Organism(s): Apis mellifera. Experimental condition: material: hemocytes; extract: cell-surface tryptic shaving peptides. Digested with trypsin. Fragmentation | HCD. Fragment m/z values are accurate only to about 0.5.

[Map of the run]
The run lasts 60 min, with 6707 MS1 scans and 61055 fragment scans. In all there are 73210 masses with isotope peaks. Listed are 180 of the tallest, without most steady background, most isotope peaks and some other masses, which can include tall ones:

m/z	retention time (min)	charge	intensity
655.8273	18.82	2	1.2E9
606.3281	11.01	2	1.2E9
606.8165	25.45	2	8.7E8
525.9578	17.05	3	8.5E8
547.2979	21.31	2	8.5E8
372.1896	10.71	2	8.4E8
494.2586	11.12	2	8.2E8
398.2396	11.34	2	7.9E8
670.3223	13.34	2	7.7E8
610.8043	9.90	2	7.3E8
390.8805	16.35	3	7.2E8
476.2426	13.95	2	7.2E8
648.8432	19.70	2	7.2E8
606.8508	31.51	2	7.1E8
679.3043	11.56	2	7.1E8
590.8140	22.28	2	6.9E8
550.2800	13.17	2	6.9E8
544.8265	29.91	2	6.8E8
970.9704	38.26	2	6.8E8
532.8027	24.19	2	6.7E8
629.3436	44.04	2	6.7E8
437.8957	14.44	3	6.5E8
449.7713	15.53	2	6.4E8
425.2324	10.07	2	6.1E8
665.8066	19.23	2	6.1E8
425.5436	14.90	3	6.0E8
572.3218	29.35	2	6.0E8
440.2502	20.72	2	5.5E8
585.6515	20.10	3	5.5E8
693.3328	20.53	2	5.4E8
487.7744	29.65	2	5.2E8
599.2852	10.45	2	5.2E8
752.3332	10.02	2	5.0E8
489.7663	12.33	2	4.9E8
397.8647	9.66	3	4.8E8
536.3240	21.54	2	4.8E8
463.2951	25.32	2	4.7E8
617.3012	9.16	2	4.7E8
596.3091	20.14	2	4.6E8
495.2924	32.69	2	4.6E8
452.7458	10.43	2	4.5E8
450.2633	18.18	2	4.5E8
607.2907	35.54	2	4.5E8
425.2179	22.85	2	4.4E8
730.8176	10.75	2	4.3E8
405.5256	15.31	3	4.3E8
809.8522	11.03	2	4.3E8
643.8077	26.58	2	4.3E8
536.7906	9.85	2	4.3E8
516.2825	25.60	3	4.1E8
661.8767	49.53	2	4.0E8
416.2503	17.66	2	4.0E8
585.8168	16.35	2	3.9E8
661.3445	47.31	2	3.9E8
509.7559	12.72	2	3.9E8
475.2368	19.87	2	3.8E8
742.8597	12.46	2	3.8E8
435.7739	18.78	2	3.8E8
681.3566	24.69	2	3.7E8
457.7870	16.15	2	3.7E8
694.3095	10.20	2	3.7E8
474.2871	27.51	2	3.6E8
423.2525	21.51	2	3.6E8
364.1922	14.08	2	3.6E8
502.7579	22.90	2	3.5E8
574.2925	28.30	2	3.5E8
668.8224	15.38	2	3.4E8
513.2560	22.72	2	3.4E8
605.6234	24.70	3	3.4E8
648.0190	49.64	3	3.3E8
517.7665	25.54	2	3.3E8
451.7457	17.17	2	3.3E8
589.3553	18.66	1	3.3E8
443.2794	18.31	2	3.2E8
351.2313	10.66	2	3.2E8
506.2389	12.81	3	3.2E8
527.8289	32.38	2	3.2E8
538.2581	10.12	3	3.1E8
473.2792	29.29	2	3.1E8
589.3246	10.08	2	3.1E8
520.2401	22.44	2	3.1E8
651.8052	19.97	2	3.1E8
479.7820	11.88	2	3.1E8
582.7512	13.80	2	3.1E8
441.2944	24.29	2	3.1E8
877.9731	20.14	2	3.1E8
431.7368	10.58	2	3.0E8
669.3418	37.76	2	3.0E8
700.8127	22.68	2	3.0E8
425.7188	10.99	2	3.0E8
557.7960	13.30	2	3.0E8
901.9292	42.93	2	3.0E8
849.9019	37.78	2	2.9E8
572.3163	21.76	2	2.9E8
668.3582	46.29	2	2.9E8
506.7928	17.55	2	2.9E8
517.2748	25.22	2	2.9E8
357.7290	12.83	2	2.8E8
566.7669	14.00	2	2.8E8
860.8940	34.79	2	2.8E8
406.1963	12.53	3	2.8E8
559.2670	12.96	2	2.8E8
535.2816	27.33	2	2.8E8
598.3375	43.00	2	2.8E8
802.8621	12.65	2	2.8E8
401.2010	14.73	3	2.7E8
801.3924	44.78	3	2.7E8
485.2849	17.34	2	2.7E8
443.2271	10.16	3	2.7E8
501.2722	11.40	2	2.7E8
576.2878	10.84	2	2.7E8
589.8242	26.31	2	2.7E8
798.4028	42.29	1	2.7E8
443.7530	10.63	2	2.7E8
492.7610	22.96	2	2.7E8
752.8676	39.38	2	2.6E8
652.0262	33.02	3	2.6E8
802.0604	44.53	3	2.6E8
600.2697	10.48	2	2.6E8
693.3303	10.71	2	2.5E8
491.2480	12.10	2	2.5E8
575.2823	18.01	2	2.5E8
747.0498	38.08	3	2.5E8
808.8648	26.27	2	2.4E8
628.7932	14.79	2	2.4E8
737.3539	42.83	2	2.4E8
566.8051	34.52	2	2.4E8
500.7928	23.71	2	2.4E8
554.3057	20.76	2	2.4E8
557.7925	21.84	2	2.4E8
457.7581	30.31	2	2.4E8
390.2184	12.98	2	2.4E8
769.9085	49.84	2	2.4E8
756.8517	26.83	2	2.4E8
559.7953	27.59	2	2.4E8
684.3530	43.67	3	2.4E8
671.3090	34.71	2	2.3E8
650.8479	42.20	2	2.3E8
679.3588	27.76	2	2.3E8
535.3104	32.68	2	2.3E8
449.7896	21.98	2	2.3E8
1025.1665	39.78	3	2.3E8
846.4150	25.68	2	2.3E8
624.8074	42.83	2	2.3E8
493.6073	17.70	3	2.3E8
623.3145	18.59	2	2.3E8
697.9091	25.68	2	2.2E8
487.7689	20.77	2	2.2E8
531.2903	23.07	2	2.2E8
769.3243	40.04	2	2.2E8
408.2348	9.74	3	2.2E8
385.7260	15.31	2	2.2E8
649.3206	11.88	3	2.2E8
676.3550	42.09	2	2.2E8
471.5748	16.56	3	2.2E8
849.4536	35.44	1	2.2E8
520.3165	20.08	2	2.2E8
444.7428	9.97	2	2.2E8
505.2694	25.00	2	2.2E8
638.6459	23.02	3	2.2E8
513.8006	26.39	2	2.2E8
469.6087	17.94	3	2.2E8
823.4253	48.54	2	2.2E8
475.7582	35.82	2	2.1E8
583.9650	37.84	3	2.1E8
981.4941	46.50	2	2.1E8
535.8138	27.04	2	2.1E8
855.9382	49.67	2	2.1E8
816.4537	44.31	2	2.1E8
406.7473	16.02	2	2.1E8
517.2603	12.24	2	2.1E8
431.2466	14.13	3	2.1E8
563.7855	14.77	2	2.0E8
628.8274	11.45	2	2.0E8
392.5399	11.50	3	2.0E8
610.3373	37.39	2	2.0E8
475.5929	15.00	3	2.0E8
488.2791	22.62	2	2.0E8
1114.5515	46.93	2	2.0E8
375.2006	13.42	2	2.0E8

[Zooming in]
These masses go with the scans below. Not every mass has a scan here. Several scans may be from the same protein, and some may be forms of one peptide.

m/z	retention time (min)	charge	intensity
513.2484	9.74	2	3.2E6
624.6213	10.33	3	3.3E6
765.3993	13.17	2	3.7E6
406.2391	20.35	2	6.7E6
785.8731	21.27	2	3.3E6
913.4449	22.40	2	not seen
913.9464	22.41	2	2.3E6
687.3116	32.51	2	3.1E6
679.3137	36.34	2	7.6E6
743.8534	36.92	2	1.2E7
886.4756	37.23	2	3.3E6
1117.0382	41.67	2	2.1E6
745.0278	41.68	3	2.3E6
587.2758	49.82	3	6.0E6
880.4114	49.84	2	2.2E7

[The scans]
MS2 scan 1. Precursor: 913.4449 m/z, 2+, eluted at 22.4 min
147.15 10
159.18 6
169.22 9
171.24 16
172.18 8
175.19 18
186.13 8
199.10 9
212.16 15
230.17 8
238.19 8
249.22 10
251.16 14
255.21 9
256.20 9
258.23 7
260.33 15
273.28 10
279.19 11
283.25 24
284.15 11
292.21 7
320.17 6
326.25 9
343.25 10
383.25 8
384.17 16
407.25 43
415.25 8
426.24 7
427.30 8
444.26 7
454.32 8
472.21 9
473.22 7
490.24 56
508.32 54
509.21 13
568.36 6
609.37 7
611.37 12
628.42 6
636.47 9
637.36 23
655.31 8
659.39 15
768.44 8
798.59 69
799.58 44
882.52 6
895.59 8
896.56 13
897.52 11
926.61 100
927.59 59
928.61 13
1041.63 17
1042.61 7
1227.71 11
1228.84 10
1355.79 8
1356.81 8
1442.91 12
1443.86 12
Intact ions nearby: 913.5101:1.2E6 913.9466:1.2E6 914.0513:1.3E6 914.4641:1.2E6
Assignment: TPGQSGAWDPAVTNTPAR, probability 0.99
Source protein: Transcription elongation factor SPT5 (LOC413814, A0A7M7G8V2)
Annotated peaks:
y(1) 175.19
y(3) 343.25
y(4) 444.26
y(6) 659.39
y(9) 926.61
y(10) 1041.63
y(11) 1227.71
y(13) 1355.79
y(14) 1442.91
b(2) 199.10
b(3) 256.20
b(4) 384.17
y(3)-17 326.25
y(4)-18 426.24
y(4)-17 427.30
b(3)-18 238.19
b(5)-17 454.32
b(8)-17 768.44
b(9)-18 882.52
a(2) 171.24
imm W 159.18
y(9) iso1 927.59
y(10) iso1 1042.61
y(11) iso1 1228.84
y(13) iso1 1356.81
y(14) iso1 1443.86

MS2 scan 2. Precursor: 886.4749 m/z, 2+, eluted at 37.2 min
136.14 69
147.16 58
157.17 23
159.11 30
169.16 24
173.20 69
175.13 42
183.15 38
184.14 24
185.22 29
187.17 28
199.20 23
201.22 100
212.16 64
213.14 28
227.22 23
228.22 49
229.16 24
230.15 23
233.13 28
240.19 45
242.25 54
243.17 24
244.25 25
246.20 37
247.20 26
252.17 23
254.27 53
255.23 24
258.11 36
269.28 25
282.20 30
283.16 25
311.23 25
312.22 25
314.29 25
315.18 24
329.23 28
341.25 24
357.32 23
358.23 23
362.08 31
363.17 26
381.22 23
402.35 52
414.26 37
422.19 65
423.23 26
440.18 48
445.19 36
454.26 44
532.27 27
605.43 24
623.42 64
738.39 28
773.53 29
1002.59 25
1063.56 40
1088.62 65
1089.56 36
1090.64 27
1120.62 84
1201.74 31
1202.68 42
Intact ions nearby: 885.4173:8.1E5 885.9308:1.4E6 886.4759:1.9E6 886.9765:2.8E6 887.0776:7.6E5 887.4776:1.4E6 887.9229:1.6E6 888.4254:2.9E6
Assignment: EAVGTLLSIDNQEGVVK, probability 0.99
Source protein: Transcription elongation factor SPT5 (LOC413814, A0A7M7G8V2)
Annotated peaks:
y(1) 147.16
y(2) 246.20
y(4) 402.35
y(7) 773.53
y(10) 1088.62
y(11) 1201.74
b(2) 201.22
b(4) 357.32
y(2)-18 228.22
b(2)-18 183.15
b(3)-18 282.20
b(5)-18 440.18
a(2) 173.20
a(4) 329.23
y(10) iso1 1089.56

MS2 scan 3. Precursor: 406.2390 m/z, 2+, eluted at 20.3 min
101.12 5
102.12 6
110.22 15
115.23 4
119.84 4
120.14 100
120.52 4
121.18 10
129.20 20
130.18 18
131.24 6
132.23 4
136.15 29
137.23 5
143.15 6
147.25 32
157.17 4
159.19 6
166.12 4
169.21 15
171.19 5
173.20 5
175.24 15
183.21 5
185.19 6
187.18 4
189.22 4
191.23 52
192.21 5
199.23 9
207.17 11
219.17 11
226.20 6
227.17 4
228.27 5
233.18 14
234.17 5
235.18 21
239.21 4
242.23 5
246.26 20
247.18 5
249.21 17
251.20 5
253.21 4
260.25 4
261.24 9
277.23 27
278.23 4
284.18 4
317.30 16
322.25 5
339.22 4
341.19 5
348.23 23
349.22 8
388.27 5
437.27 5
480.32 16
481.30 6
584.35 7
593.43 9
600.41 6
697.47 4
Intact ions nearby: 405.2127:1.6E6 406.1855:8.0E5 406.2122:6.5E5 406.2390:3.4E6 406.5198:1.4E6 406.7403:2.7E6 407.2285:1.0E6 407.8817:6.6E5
Assignment: AFIYAVK, probability 0.99
Source protein: Transmembrane 9 superfamily member (LOC551549, A0A7M7H044)
Annotated peaks:
y(1) 147.25
y(2) 246.26
y(3) 317.30
y(4) 480.32
y(5) 593.43
b(2) 219.17
y(1)-18 129.20
y(2)-18 228.27
a(2) 191.23
imm F 120.14
imm Y 136.15
y(4) iso1 481.30

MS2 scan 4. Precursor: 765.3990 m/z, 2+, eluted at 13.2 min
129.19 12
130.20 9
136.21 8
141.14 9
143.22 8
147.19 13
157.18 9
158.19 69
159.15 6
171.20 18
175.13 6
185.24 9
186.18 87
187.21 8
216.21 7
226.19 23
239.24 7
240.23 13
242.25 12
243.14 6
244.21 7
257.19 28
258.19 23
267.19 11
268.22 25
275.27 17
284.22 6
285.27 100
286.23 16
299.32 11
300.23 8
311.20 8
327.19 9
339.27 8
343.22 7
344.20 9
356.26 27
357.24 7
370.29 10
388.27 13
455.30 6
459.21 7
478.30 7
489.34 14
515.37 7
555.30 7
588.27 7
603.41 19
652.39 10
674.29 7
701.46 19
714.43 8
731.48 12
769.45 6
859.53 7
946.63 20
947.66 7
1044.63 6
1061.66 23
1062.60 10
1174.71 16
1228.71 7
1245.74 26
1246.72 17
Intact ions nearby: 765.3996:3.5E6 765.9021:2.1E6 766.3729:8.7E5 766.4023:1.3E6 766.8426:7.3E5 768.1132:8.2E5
Assignment: NAVALDSQQNTIQK, probability 0.99
Source protein: Transcription elongation factor SPT5 (LOC413814, A0A7M7G8V2)
Annotated peaks:
y(1) 147.19
y(2) 275.27
y(3) 388.27
y(4) 489.34
y(5) 603.41
y(6) 731.48
y(7) 859.53
y(8) 946.63
y(9) 1061.66
y(10) 1174.71
y(11) 1245.74
b(2) 186.18
b(3) 285.27
b(4) 356.26
y(1)-18 129.19
y(3)-18 370.29
y(6)-17 714.43
y(9)-17 1044.63
y(11)-17 1228.71
b(3)-18 267.19
b(3)-17 268.22
b(4)-17 339.27
a(2) 158.19
a(3) or y(2)-18 257.19
b(4) iso1 357.24
y(8) iso1 947.66
y(9) iso1 1062.60
y(11) iso1 1246.72

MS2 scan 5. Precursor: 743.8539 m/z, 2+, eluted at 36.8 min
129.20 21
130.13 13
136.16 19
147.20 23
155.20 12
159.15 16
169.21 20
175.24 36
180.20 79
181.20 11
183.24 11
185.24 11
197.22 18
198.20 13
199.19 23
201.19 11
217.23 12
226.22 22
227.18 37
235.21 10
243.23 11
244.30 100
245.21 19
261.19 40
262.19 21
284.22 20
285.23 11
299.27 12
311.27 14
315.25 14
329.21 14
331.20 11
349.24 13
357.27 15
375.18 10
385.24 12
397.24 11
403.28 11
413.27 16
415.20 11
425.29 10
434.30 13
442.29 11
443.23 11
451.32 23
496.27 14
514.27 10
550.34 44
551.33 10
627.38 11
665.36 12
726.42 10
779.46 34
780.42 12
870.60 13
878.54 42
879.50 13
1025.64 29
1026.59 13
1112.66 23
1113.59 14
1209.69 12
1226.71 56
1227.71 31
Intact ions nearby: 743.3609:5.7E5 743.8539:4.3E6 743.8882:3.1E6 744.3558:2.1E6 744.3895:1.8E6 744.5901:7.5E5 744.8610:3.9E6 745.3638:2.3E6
Assignment: IM[Oxidation]NSFVNDVFER, probability 0.99
Source protein: Histone H2B (724633, A0A088A0N5)
Annotated peaks:
y(1) 175.24
y(3) 451.32
y(4) 550.34
y(5) 665.36
y(6) 779.46
y(7) 878.54
y(8) 1025.64
y(9) 1112.66
y(10) 1226.71
b(2) 261.19
b(3) 375.18
y(10)-17 1209.69
b(2)-18 243.23
b(3)-18 357.27
a(4) or y(3)-17 434.30
y(4) iso1 551.33
y(6) iso1 780.42
y(7) iso1 879.50
y(8) iso1 1026.59
y(9) iso1 1113.59
y(10) iso1 1227.71

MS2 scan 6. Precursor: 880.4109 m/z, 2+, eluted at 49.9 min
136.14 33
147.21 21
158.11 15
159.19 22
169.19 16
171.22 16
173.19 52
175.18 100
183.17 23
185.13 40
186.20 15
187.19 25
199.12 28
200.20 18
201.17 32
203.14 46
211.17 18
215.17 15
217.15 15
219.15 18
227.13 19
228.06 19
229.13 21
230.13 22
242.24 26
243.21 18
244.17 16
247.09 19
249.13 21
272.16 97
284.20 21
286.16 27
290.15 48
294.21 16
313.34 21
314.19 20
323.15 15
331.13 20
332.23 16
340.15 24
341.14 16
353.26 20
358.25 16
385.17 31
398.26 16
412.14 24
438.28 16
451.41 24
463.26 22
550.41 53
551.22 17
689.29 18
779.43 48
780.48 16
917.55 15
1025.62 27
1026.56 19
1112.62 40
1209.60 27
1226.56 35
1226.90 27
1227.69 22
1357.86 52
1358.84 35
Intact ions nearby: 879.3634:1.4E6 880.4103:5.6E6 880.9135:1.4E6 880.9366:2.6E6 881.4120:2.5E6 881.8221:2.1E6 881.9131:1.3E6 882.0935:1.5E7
Against scan 5, this peptide measures about 273.11 Da heavier. Recurring here: that scan's y(3), y(4), y(6), y(8), y(9) and y(10).
Assignment: AMSIMNSFVNDVFER, probability 0.99
Source protein: Histone H2B (724633, A0A088A0N5)
Annotated peaks:
y(3) 451.41
y(4) 550.41
y(6) 779.43
y(8) 1025.62
y(9) 1112.62
y(10) 1226.56
y(11) 1357.86
b(2) 203.14
b(3) 290.15
y(1)-17 158.11
y(10)-17 1209.60
b(2)-18 185.13
b(3)-18 272.16
b(4)-18 385.17
y(1) or a(2) 175.18
y(4) iso1 551.22
y(6) iso1 780.48
y(8) iso1 1026.56
y(11) iso1 1358.84

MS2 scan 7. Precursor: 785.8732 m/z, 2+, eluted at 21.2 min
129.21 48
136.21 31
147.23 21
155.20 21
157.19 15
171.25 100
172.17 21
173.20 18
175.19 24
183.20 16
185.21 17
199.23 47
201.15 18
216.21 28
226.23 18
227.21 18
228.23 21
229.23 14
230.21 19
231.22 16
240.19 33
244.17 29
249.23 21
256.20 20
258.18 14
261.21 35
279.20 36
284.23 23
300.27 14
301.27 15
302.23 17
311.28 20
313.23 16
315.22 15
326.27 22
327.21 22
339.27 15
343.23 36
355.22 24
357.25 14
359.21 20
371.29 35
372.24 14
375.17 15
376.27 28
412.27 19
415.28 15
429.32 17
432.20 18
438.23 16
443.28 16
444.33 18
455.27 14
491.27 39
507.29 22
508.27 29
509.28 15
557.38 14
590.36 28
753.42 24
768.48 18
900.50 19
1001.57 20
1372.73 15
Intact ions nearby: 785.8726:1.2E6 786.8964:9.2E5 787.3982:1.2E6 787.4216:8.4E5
Assignment: VVGNEATFYVDDNK, probability 0.99
Source protein: Nuclear RNA export factor 1 (LOC413650, A0A7M7R6S9)
Annotated peaks:
y(1) 147.23
y(2) 261.21
y(3) 376.27
y(4) 491.27
y(5) 590.36
y(6) 753.42
y(7) 900.50
y(8) 1001.57
y(12) 1372.73
b(2) 199.23
b(3) 256.20
y(1)-18 129.21
y(2)-17 244.17
y(3)-17 359.21
a(2) 171.25
a(3) 228.23
imm Y 136.21

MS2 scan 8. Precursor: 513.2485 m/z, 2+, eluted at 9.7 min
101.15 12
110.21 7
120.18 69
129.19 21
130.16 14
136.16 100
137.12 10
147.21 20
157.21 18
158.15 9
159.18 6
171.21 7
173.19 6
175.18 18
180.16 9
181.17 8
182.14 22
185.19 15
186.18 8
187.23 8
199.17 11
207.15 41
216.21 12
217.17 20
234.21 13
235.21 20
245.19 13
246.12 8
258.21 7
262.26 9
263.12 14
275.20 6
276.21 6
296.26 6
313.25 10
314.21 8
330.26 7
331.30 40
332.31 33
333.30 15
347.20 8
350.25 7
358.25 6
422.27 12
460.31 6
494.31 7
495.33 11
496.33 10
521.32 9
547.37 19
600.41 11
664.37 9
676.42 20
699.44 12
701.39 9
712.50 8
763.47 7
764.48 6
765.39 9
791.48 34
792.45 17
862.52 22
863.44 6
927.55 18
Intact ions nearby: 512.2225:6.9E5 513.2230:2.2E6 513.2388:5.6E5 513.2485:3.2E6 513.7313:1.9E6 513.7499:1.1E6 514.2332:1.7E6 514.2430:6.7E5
Assignment: YADESIATR, probability 0.99
Source protein: Transcription elongation factor SPT5 (LOC413814, A0A7M7G8V2)
Annotated peaks:
y(1) 175.18
y(2) 276.21
y(3) 347.20
y(4) 460.31
y(5) 547.37
y(6) 676.42
y(7) 791.48
y(8) 862.52
b(2) 235.21
b(3) 350.25
y(1)-18 157.21
y(2)-18 258.21
y(3)-17 330.26
b(2)-18 217.17
a(2) 207.15
y(7) iso1 792.45
y(8) iso1 863.44

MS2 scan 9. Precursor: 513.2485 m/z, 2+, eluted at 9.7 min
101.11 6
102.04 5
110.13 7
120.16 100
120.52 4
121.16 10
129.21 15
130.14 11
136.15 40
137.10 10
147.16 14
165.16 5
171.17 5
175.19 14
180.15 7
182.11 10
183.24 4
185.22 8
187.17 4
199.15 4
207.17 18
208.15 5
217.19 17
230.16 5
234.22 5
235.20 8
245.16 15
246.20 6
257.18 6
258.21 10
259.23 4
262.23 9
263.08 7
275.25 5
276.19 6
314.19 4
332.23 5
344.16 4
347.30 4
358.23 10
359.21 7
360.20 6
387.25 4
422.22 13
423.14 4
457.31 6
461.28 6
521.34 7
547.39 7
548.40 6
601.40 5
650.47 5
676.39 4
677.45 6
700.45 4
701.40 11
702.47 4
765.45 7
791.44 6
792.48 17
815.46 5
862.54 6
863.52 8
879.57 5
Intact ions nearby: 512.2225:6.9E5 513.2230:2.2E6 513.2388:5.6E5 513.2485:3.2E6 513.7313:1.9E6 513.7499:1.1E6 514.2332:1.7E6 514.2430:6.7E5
Same precursor as scan 8 and at about the same time. Shared peaks include that scan's b(2), y(1), y(2), y(3), y(5), y(6), y(7) and y(8).
Assignment: YADESIATR, probability 0.99
Source protein: Transcription elongation factor SPT5 (LOC413814, A0A7M7G8V2)
Annotated peaks:
y(1) 175.19
y(2) 276.19
y(3) 347.30
y(5) 547.39
y(6) 676.39
y(7) 791.44
y(8) 862.54
b(2) 235.20
y(2)-18 258.21
b(2)-18 217.19
b(3)-18 332.23
b(4)-18 461.28
a(2) 207.17

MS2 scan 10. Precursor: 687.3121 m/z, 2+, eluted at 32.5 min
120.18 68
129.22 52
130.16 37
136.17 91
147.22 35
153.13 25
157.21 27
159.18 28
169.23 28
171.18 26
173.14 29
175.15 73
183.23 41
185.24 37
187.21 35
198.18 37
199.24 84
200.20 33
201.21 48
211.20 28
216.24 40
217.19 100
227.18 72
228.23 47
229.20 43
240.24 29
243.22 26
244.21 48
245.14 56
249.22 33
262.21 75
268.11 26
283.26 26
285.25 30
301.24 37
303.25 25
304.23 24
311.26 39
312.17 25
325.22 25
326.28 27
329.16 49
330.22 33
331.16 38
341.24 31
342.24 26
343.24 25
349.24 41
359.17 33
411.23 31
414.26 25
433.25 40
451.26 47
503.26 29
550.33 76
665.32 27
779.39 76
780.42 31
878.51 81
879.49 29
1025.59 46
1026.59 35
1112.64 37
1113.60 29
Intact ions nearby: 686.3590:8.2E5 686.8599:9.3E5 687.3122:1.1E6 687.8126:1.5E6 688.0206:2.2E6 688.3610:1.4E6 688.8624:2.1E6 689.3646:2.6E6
Against scan 5, this peptide measures about 113.08 Da lighter. Recurring here: that scan's y(1), y(3), y(4), y(5), y(6), y(7), y(8) and y(9). Shifted by that mass: that scan's b(3) to 262.21 (b(2) here).
Assignment: M[Oxidation]NSFVNDVFER, probability 0.99
Source protein: Histone H2B (724633, A0A088A0N5)
Annotated peaks:
y(1) 175.15
y(2) 304.23
y(3) 451.26
y(4) 550.33
y(5) 665.32
y(6) 779.39
y(7) 878.51
y(8) 1025.59
y(9) 1112.64
b(2) 262.21
b(3) 349.24
y(1)-18 157.21
b(2)-17 245.14
b(3)-18 331.16
imm F 120.18
y(6) iso1 780.42
y(7) iso1 879.49
y(8) iso1 1026.59
y(9) iso1 1113.60

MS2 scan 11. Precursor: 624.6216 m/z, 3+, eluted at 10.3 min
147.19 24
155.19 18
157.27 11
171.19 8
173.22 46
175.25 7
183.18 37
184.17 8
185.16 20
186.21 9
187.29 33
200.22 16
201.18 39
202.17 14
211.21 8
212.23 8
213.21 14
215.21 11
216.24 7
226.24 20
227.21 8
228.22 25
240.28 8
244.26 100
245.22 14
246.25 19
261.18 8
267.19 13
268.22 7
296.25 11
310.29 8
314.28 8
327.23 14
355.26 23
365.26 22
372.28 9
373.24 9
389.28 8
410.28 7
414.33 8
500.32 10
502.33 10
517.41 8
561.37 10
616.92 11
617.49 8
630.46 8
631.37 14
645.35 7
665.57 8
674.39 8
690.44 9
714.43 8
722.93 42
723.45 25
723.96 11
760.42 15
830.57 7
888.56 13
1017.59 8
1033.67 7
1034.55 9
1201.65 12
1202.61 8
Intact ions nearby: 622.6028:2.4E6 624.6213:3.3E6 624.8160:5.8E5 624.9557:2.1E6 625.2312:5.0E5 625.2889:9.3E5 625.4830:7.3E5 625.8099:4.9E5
Assignment: EALNPDNTEKEEEEPK, probability 0.99
Source protein: U3 small nucleolar ribonucleoprotein protein MPP10 (411233, A0A7M7GL45)
Annotated peaks:
y(1) 147.19
y(2) 244.26
y(3) 373.24
y(3)^2 187.29
y(4) 502.33
y(5) 631.37
y(6) 760.42
y(7) 888.56
y(8) 1017.59
y(10)^2 616.92
y(11)^2 674.39
y(12)^2 722.93
b(2) 201.18
b(3) 314.28
y(2)-18 226.24
y(3)-18 355.26
y(8)-18^2 500.32
y(11)-18^2 665.57
b(2)-18 183.18
b(3)-18 296.25
b(4)-18 410.28
a(2) 173.22

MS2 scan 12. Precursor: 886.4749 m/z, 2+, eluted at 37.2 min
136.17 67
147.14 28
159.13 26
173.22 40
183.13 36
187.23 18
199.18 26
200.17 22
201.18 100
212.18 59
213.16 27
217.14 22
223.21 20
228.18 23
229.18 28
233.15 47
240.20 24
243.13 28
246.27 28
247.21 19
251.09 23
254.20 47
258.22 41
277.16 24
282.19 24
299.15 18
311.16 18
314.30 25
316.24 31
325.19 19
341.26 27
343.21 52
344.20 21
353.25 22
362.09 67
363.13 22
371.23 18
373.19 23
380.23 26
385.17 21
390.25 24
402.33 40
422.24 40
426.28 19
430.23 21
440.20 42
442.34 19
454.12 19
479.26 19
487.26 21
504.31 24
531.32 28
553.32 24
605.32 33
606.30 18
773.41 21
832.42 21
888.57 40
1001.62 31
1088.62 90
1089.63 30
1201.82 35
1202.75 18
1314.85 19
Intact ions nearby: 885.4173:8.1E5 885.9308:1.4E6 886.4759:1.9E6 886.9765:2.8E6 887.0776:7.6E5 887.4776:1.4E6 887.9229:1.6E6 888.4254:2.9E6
The same precursor as scan 2 and at about the same time. Recurring here: that scan's b(2), y(1), y(2), y(4), y(7), y(10) and y(11).
Assignment: EAVGTLLSIDNQEGVVK, probability 0.99
Source protein: Transcription elongation factor SPT5 (LOC413814, A0A7M7G8V2)
Annotated peaks:
y(1) 147.14
y(2) 246.27
y(4) 402.33
y(5) 531.32
y(7) 773.41
y(8) 888.57
y(9) 1001.62
y(10) 1088.62
y(11) 1201.82
y(12) 1314.85
b(2) 201.18
y(2)-18 228.18
y(2)-17 229.18
b(2)-18 183.13
b(3)-18 282.19
b(5)-18 440.20
b(6)-18 553.32
a(2) 173.22
a(5) 430.23
y(10) iso1 1089.63
y(11) iso1 1202.75

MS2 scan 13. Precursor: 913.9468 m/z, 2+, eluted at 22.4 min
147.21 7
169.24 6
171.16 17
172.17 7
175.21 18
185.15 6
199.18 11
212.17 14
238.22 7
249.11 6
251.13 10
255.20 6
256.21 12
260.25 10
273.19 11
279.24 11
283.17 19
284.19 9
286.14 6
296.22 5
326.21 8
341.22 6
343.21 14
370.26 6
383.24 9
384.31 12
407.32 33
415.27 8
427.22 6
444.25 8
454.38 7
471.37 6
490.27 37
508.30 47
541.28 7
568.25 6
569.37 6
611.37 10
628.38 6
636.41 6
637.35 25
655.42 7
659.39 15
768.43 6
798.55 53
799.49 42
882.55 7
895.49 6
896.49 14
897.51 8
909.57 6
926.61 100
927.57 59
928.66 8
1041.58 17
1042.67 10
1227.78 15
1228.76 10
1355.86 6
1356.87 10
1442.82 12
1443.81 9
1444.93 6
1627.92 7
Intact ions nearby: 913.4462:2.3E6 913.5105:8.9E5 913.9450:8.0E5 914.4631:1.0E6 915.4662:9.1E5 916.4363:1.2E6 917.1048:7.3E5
Assignment: TPGQSGAWDPAVTNTPAR as its M+1 isotope, probability 0.99
Source protein: Transcription elongation factor SPT5 (LOC413814, A0A7M7G8V2)
Annotated peaks:
y(1) 175.21
y(3) 343.21
y(4) 444.25
y(6) 659.39
y(9) 926.61
y(10) 1041.58
y(11) 1227.78
y(13) 1355.86
y(14) 1442.82
y(16) 1627.92
b(2) 199.18
b(3) 256.21
b(4) 384.31
b(5) 471.37
y(3)-17 326.21
y(4)-17 427.22
y(5)-17 541.28
y(9)-17 909.57
b(3)-18 238.22
b(5)-17 454.38
b(8)-17 768.43
b(9)-18 882.55
a(2) 171.16
y(9) iso1 927.57
y(10) iso1 1042.67
y(11) iso1 1228.76
y(14) iso1 1443.81

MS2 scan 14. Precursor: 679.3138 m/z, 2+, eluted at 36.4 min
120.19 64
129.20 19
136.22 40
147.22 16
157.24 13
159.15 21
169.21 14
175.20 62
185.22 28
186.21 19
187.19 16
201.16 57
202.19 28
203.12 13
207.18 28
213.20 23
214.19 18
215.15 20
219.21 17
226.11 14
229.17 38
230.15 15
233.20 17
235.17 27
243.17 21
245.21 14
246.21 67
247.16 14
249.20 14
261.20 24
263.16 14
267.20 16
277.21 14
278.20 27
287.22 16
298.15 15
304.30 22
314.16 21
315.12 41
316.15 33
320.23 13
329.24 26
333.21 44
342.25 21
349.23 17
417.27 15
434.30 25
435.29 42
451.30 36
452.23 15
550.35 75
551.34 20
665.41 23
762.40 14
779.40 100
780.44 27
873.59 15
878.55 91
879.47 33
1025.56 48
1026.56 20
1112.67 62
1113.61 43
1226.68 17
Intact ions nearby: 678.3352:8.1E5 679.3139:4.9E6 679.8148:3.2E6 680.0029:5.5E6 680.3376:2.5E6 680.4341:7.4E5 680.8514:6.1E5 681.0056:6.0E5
Against scan 10, this peptide measures about 16.00 Da lighter. Recurring here: scan 10's y(2), y(3), y(4), y(5), y(6), y(7), y(8) and y(9). Shifted by that mass: that scan's b(2) to 246.21, b(3) to 333.21.
Assignment: MNSFVNDVFER, probability 0.99
Source protein: Histone H2B (724633, A0A088A0N5)
Annotated peaks:
y(1) 175.20
y(2) 304.30
y(3) 451.30
y(4) 550.35
y(5) 665.41
y(6) 779.40
y(7) 878.55
y(8) 1025.56
y(9) 1112.67
y(10) 1226.68
b(2) 246.21
b(3) 333.21
y(1)-18 157.24
y(2)-17 287.22
y(3)-17 434.30
y(6)-17 762.40
b(2)-17 229.17
b(3)-18 315.12
imm F 120.19
y(4) iso1 551.34
y(6) iso1 780.44
y(7) iso1 879.47
y(8) iso1 1026.56
y(9) iso1 1113.61

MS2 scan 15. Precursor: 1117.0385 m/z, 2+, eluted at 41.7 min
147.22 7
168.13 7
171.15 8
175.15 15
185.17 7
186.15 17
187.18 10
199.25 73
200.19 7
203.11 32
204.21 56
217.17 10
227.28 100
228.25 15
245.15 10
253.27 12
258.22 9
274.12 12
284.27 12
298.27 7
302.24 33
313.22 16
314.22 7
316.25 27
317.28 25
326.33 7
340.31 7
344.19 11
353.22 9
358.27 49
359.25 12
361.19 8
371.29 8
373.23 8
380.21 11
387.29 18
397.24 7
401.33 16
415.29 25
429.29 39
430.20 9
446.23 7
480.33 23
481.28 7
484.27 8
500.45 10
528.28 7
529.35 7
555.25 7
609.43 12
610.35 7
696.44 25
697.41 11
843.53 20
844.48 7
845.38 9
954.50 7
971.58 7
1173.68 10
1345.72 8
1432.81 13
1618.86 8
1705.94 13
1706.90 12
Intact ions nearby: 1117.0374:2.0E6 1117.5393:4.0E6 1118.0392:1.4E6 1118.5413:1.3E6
Assignment: LIMAVSGESGDTTQFSEYIGK, probability 0.99
Source protein: Proteasome subunit beta (409978, A0A7M7R442)
Annotated peaks:
y(1) 147.22
y(2) 204.21
y(3) 317.28
y(4) 480.33
y(5) 609.43
y(6) 696.44
y(7) 843.53
y(8) 971.58
y(10) 1173.68
y(12) 1345.72
y(13) 1432.81
y(15) 1618.86
y(16) 1705.94
b(2) 227.28
b(3) 358.27
b(4) 429.29
b(5) 528.28
y(2)-18 186.15
y(8)-17 954.50
b(3)-18 340.31
a(2) 199.25
a(4) 401.33
a(5) 500.45
b(3) iso1 359.25
b(4) iso1 430.20
y(4) iso1 481.28
y(6) iso1 697.41
y(16) iso1 1706.90

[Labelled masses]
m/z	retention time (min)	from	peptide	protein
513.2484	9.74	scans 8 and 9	YADESIATR	Transcription elongation factor SPT5 (A0A7M7G8V2)
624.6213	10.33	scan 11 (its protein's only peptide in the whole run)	EALNPDNTEKEEEEPK	U3 small nucleolar ribonucleoprotein protein MPP10 (A0A7M7GL45) (rests on one peptide)
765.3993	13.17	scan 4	NAVALDSQQNTIQK	Transcription elongation factor SPT5 (A0A7M7G8V2)
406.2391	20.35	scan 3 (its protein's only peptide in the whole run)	AFIYAVK	Transmembrane 9 superfamily member (A0A7M7H044) (rests on one peptide)
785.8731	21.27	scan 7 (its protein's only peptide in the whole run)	VVGNEATFYVDDNK	Nuclear RNA export factor 1 (A0A7M7R6S9) (rests on one peptide)
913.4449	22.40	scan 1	TPGQSGAWDPAVTNTPAR	Transcription elongation factor SPT5 (A0A7M7G8V2)
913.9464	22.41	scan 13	TPGQSGAWDPAVTNTPAR as its M+1 isotope	Transcription elongation factor SPT5 (A0A7M7G8V2)
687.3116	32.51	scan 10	M[Oxidation]NSFVNDVFER	Histone H2B (A0A088A0N5)
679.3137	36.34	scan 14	MNSFVNDVFER	Histone H2B (A0A088A0N5)
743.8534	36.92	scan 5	IM[Oxidation]NSFVNDVFER	Histone H2B (A0A088A0N5)
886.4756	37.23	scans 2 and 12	EAVGTLLSIDNQEGVVK	Transcription elongation factor SPT5 (A0A7M7G8V2)
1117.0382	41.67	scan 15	LIMAVSGESGDTTQFSEYIGK	Proteasome subunit beta (A0A7M7R442)
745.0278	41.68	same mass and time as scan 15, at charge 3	LIMAVSGESGDTTQFSEYIGK	Proteasome subunit beta (A0A7M7R442)
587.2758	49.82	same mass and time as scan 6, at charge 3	AMSIMNSFVNDVFER	Histone H2B (A0A088A0N5)
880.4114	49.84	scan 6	AMSIMNSFVNDVFER	Histone H2B (A0A088A0N5)

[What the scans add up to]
- Scans 1, 2, 4, 8, 9, 12 and 13: 4 peptides of Transcription elongation factor SPT5 (LOC413814, A0A7M7G8V2). These scans cover residues 203-211, 653-666, 881-898 and 1096-1112 of its 1134 residues.
- Scans 5, 6, 10 and 14: 3 peptides of Histone H2B (724633, A0A088A0N5). These scans cover residues 56-70 of its 123 residues.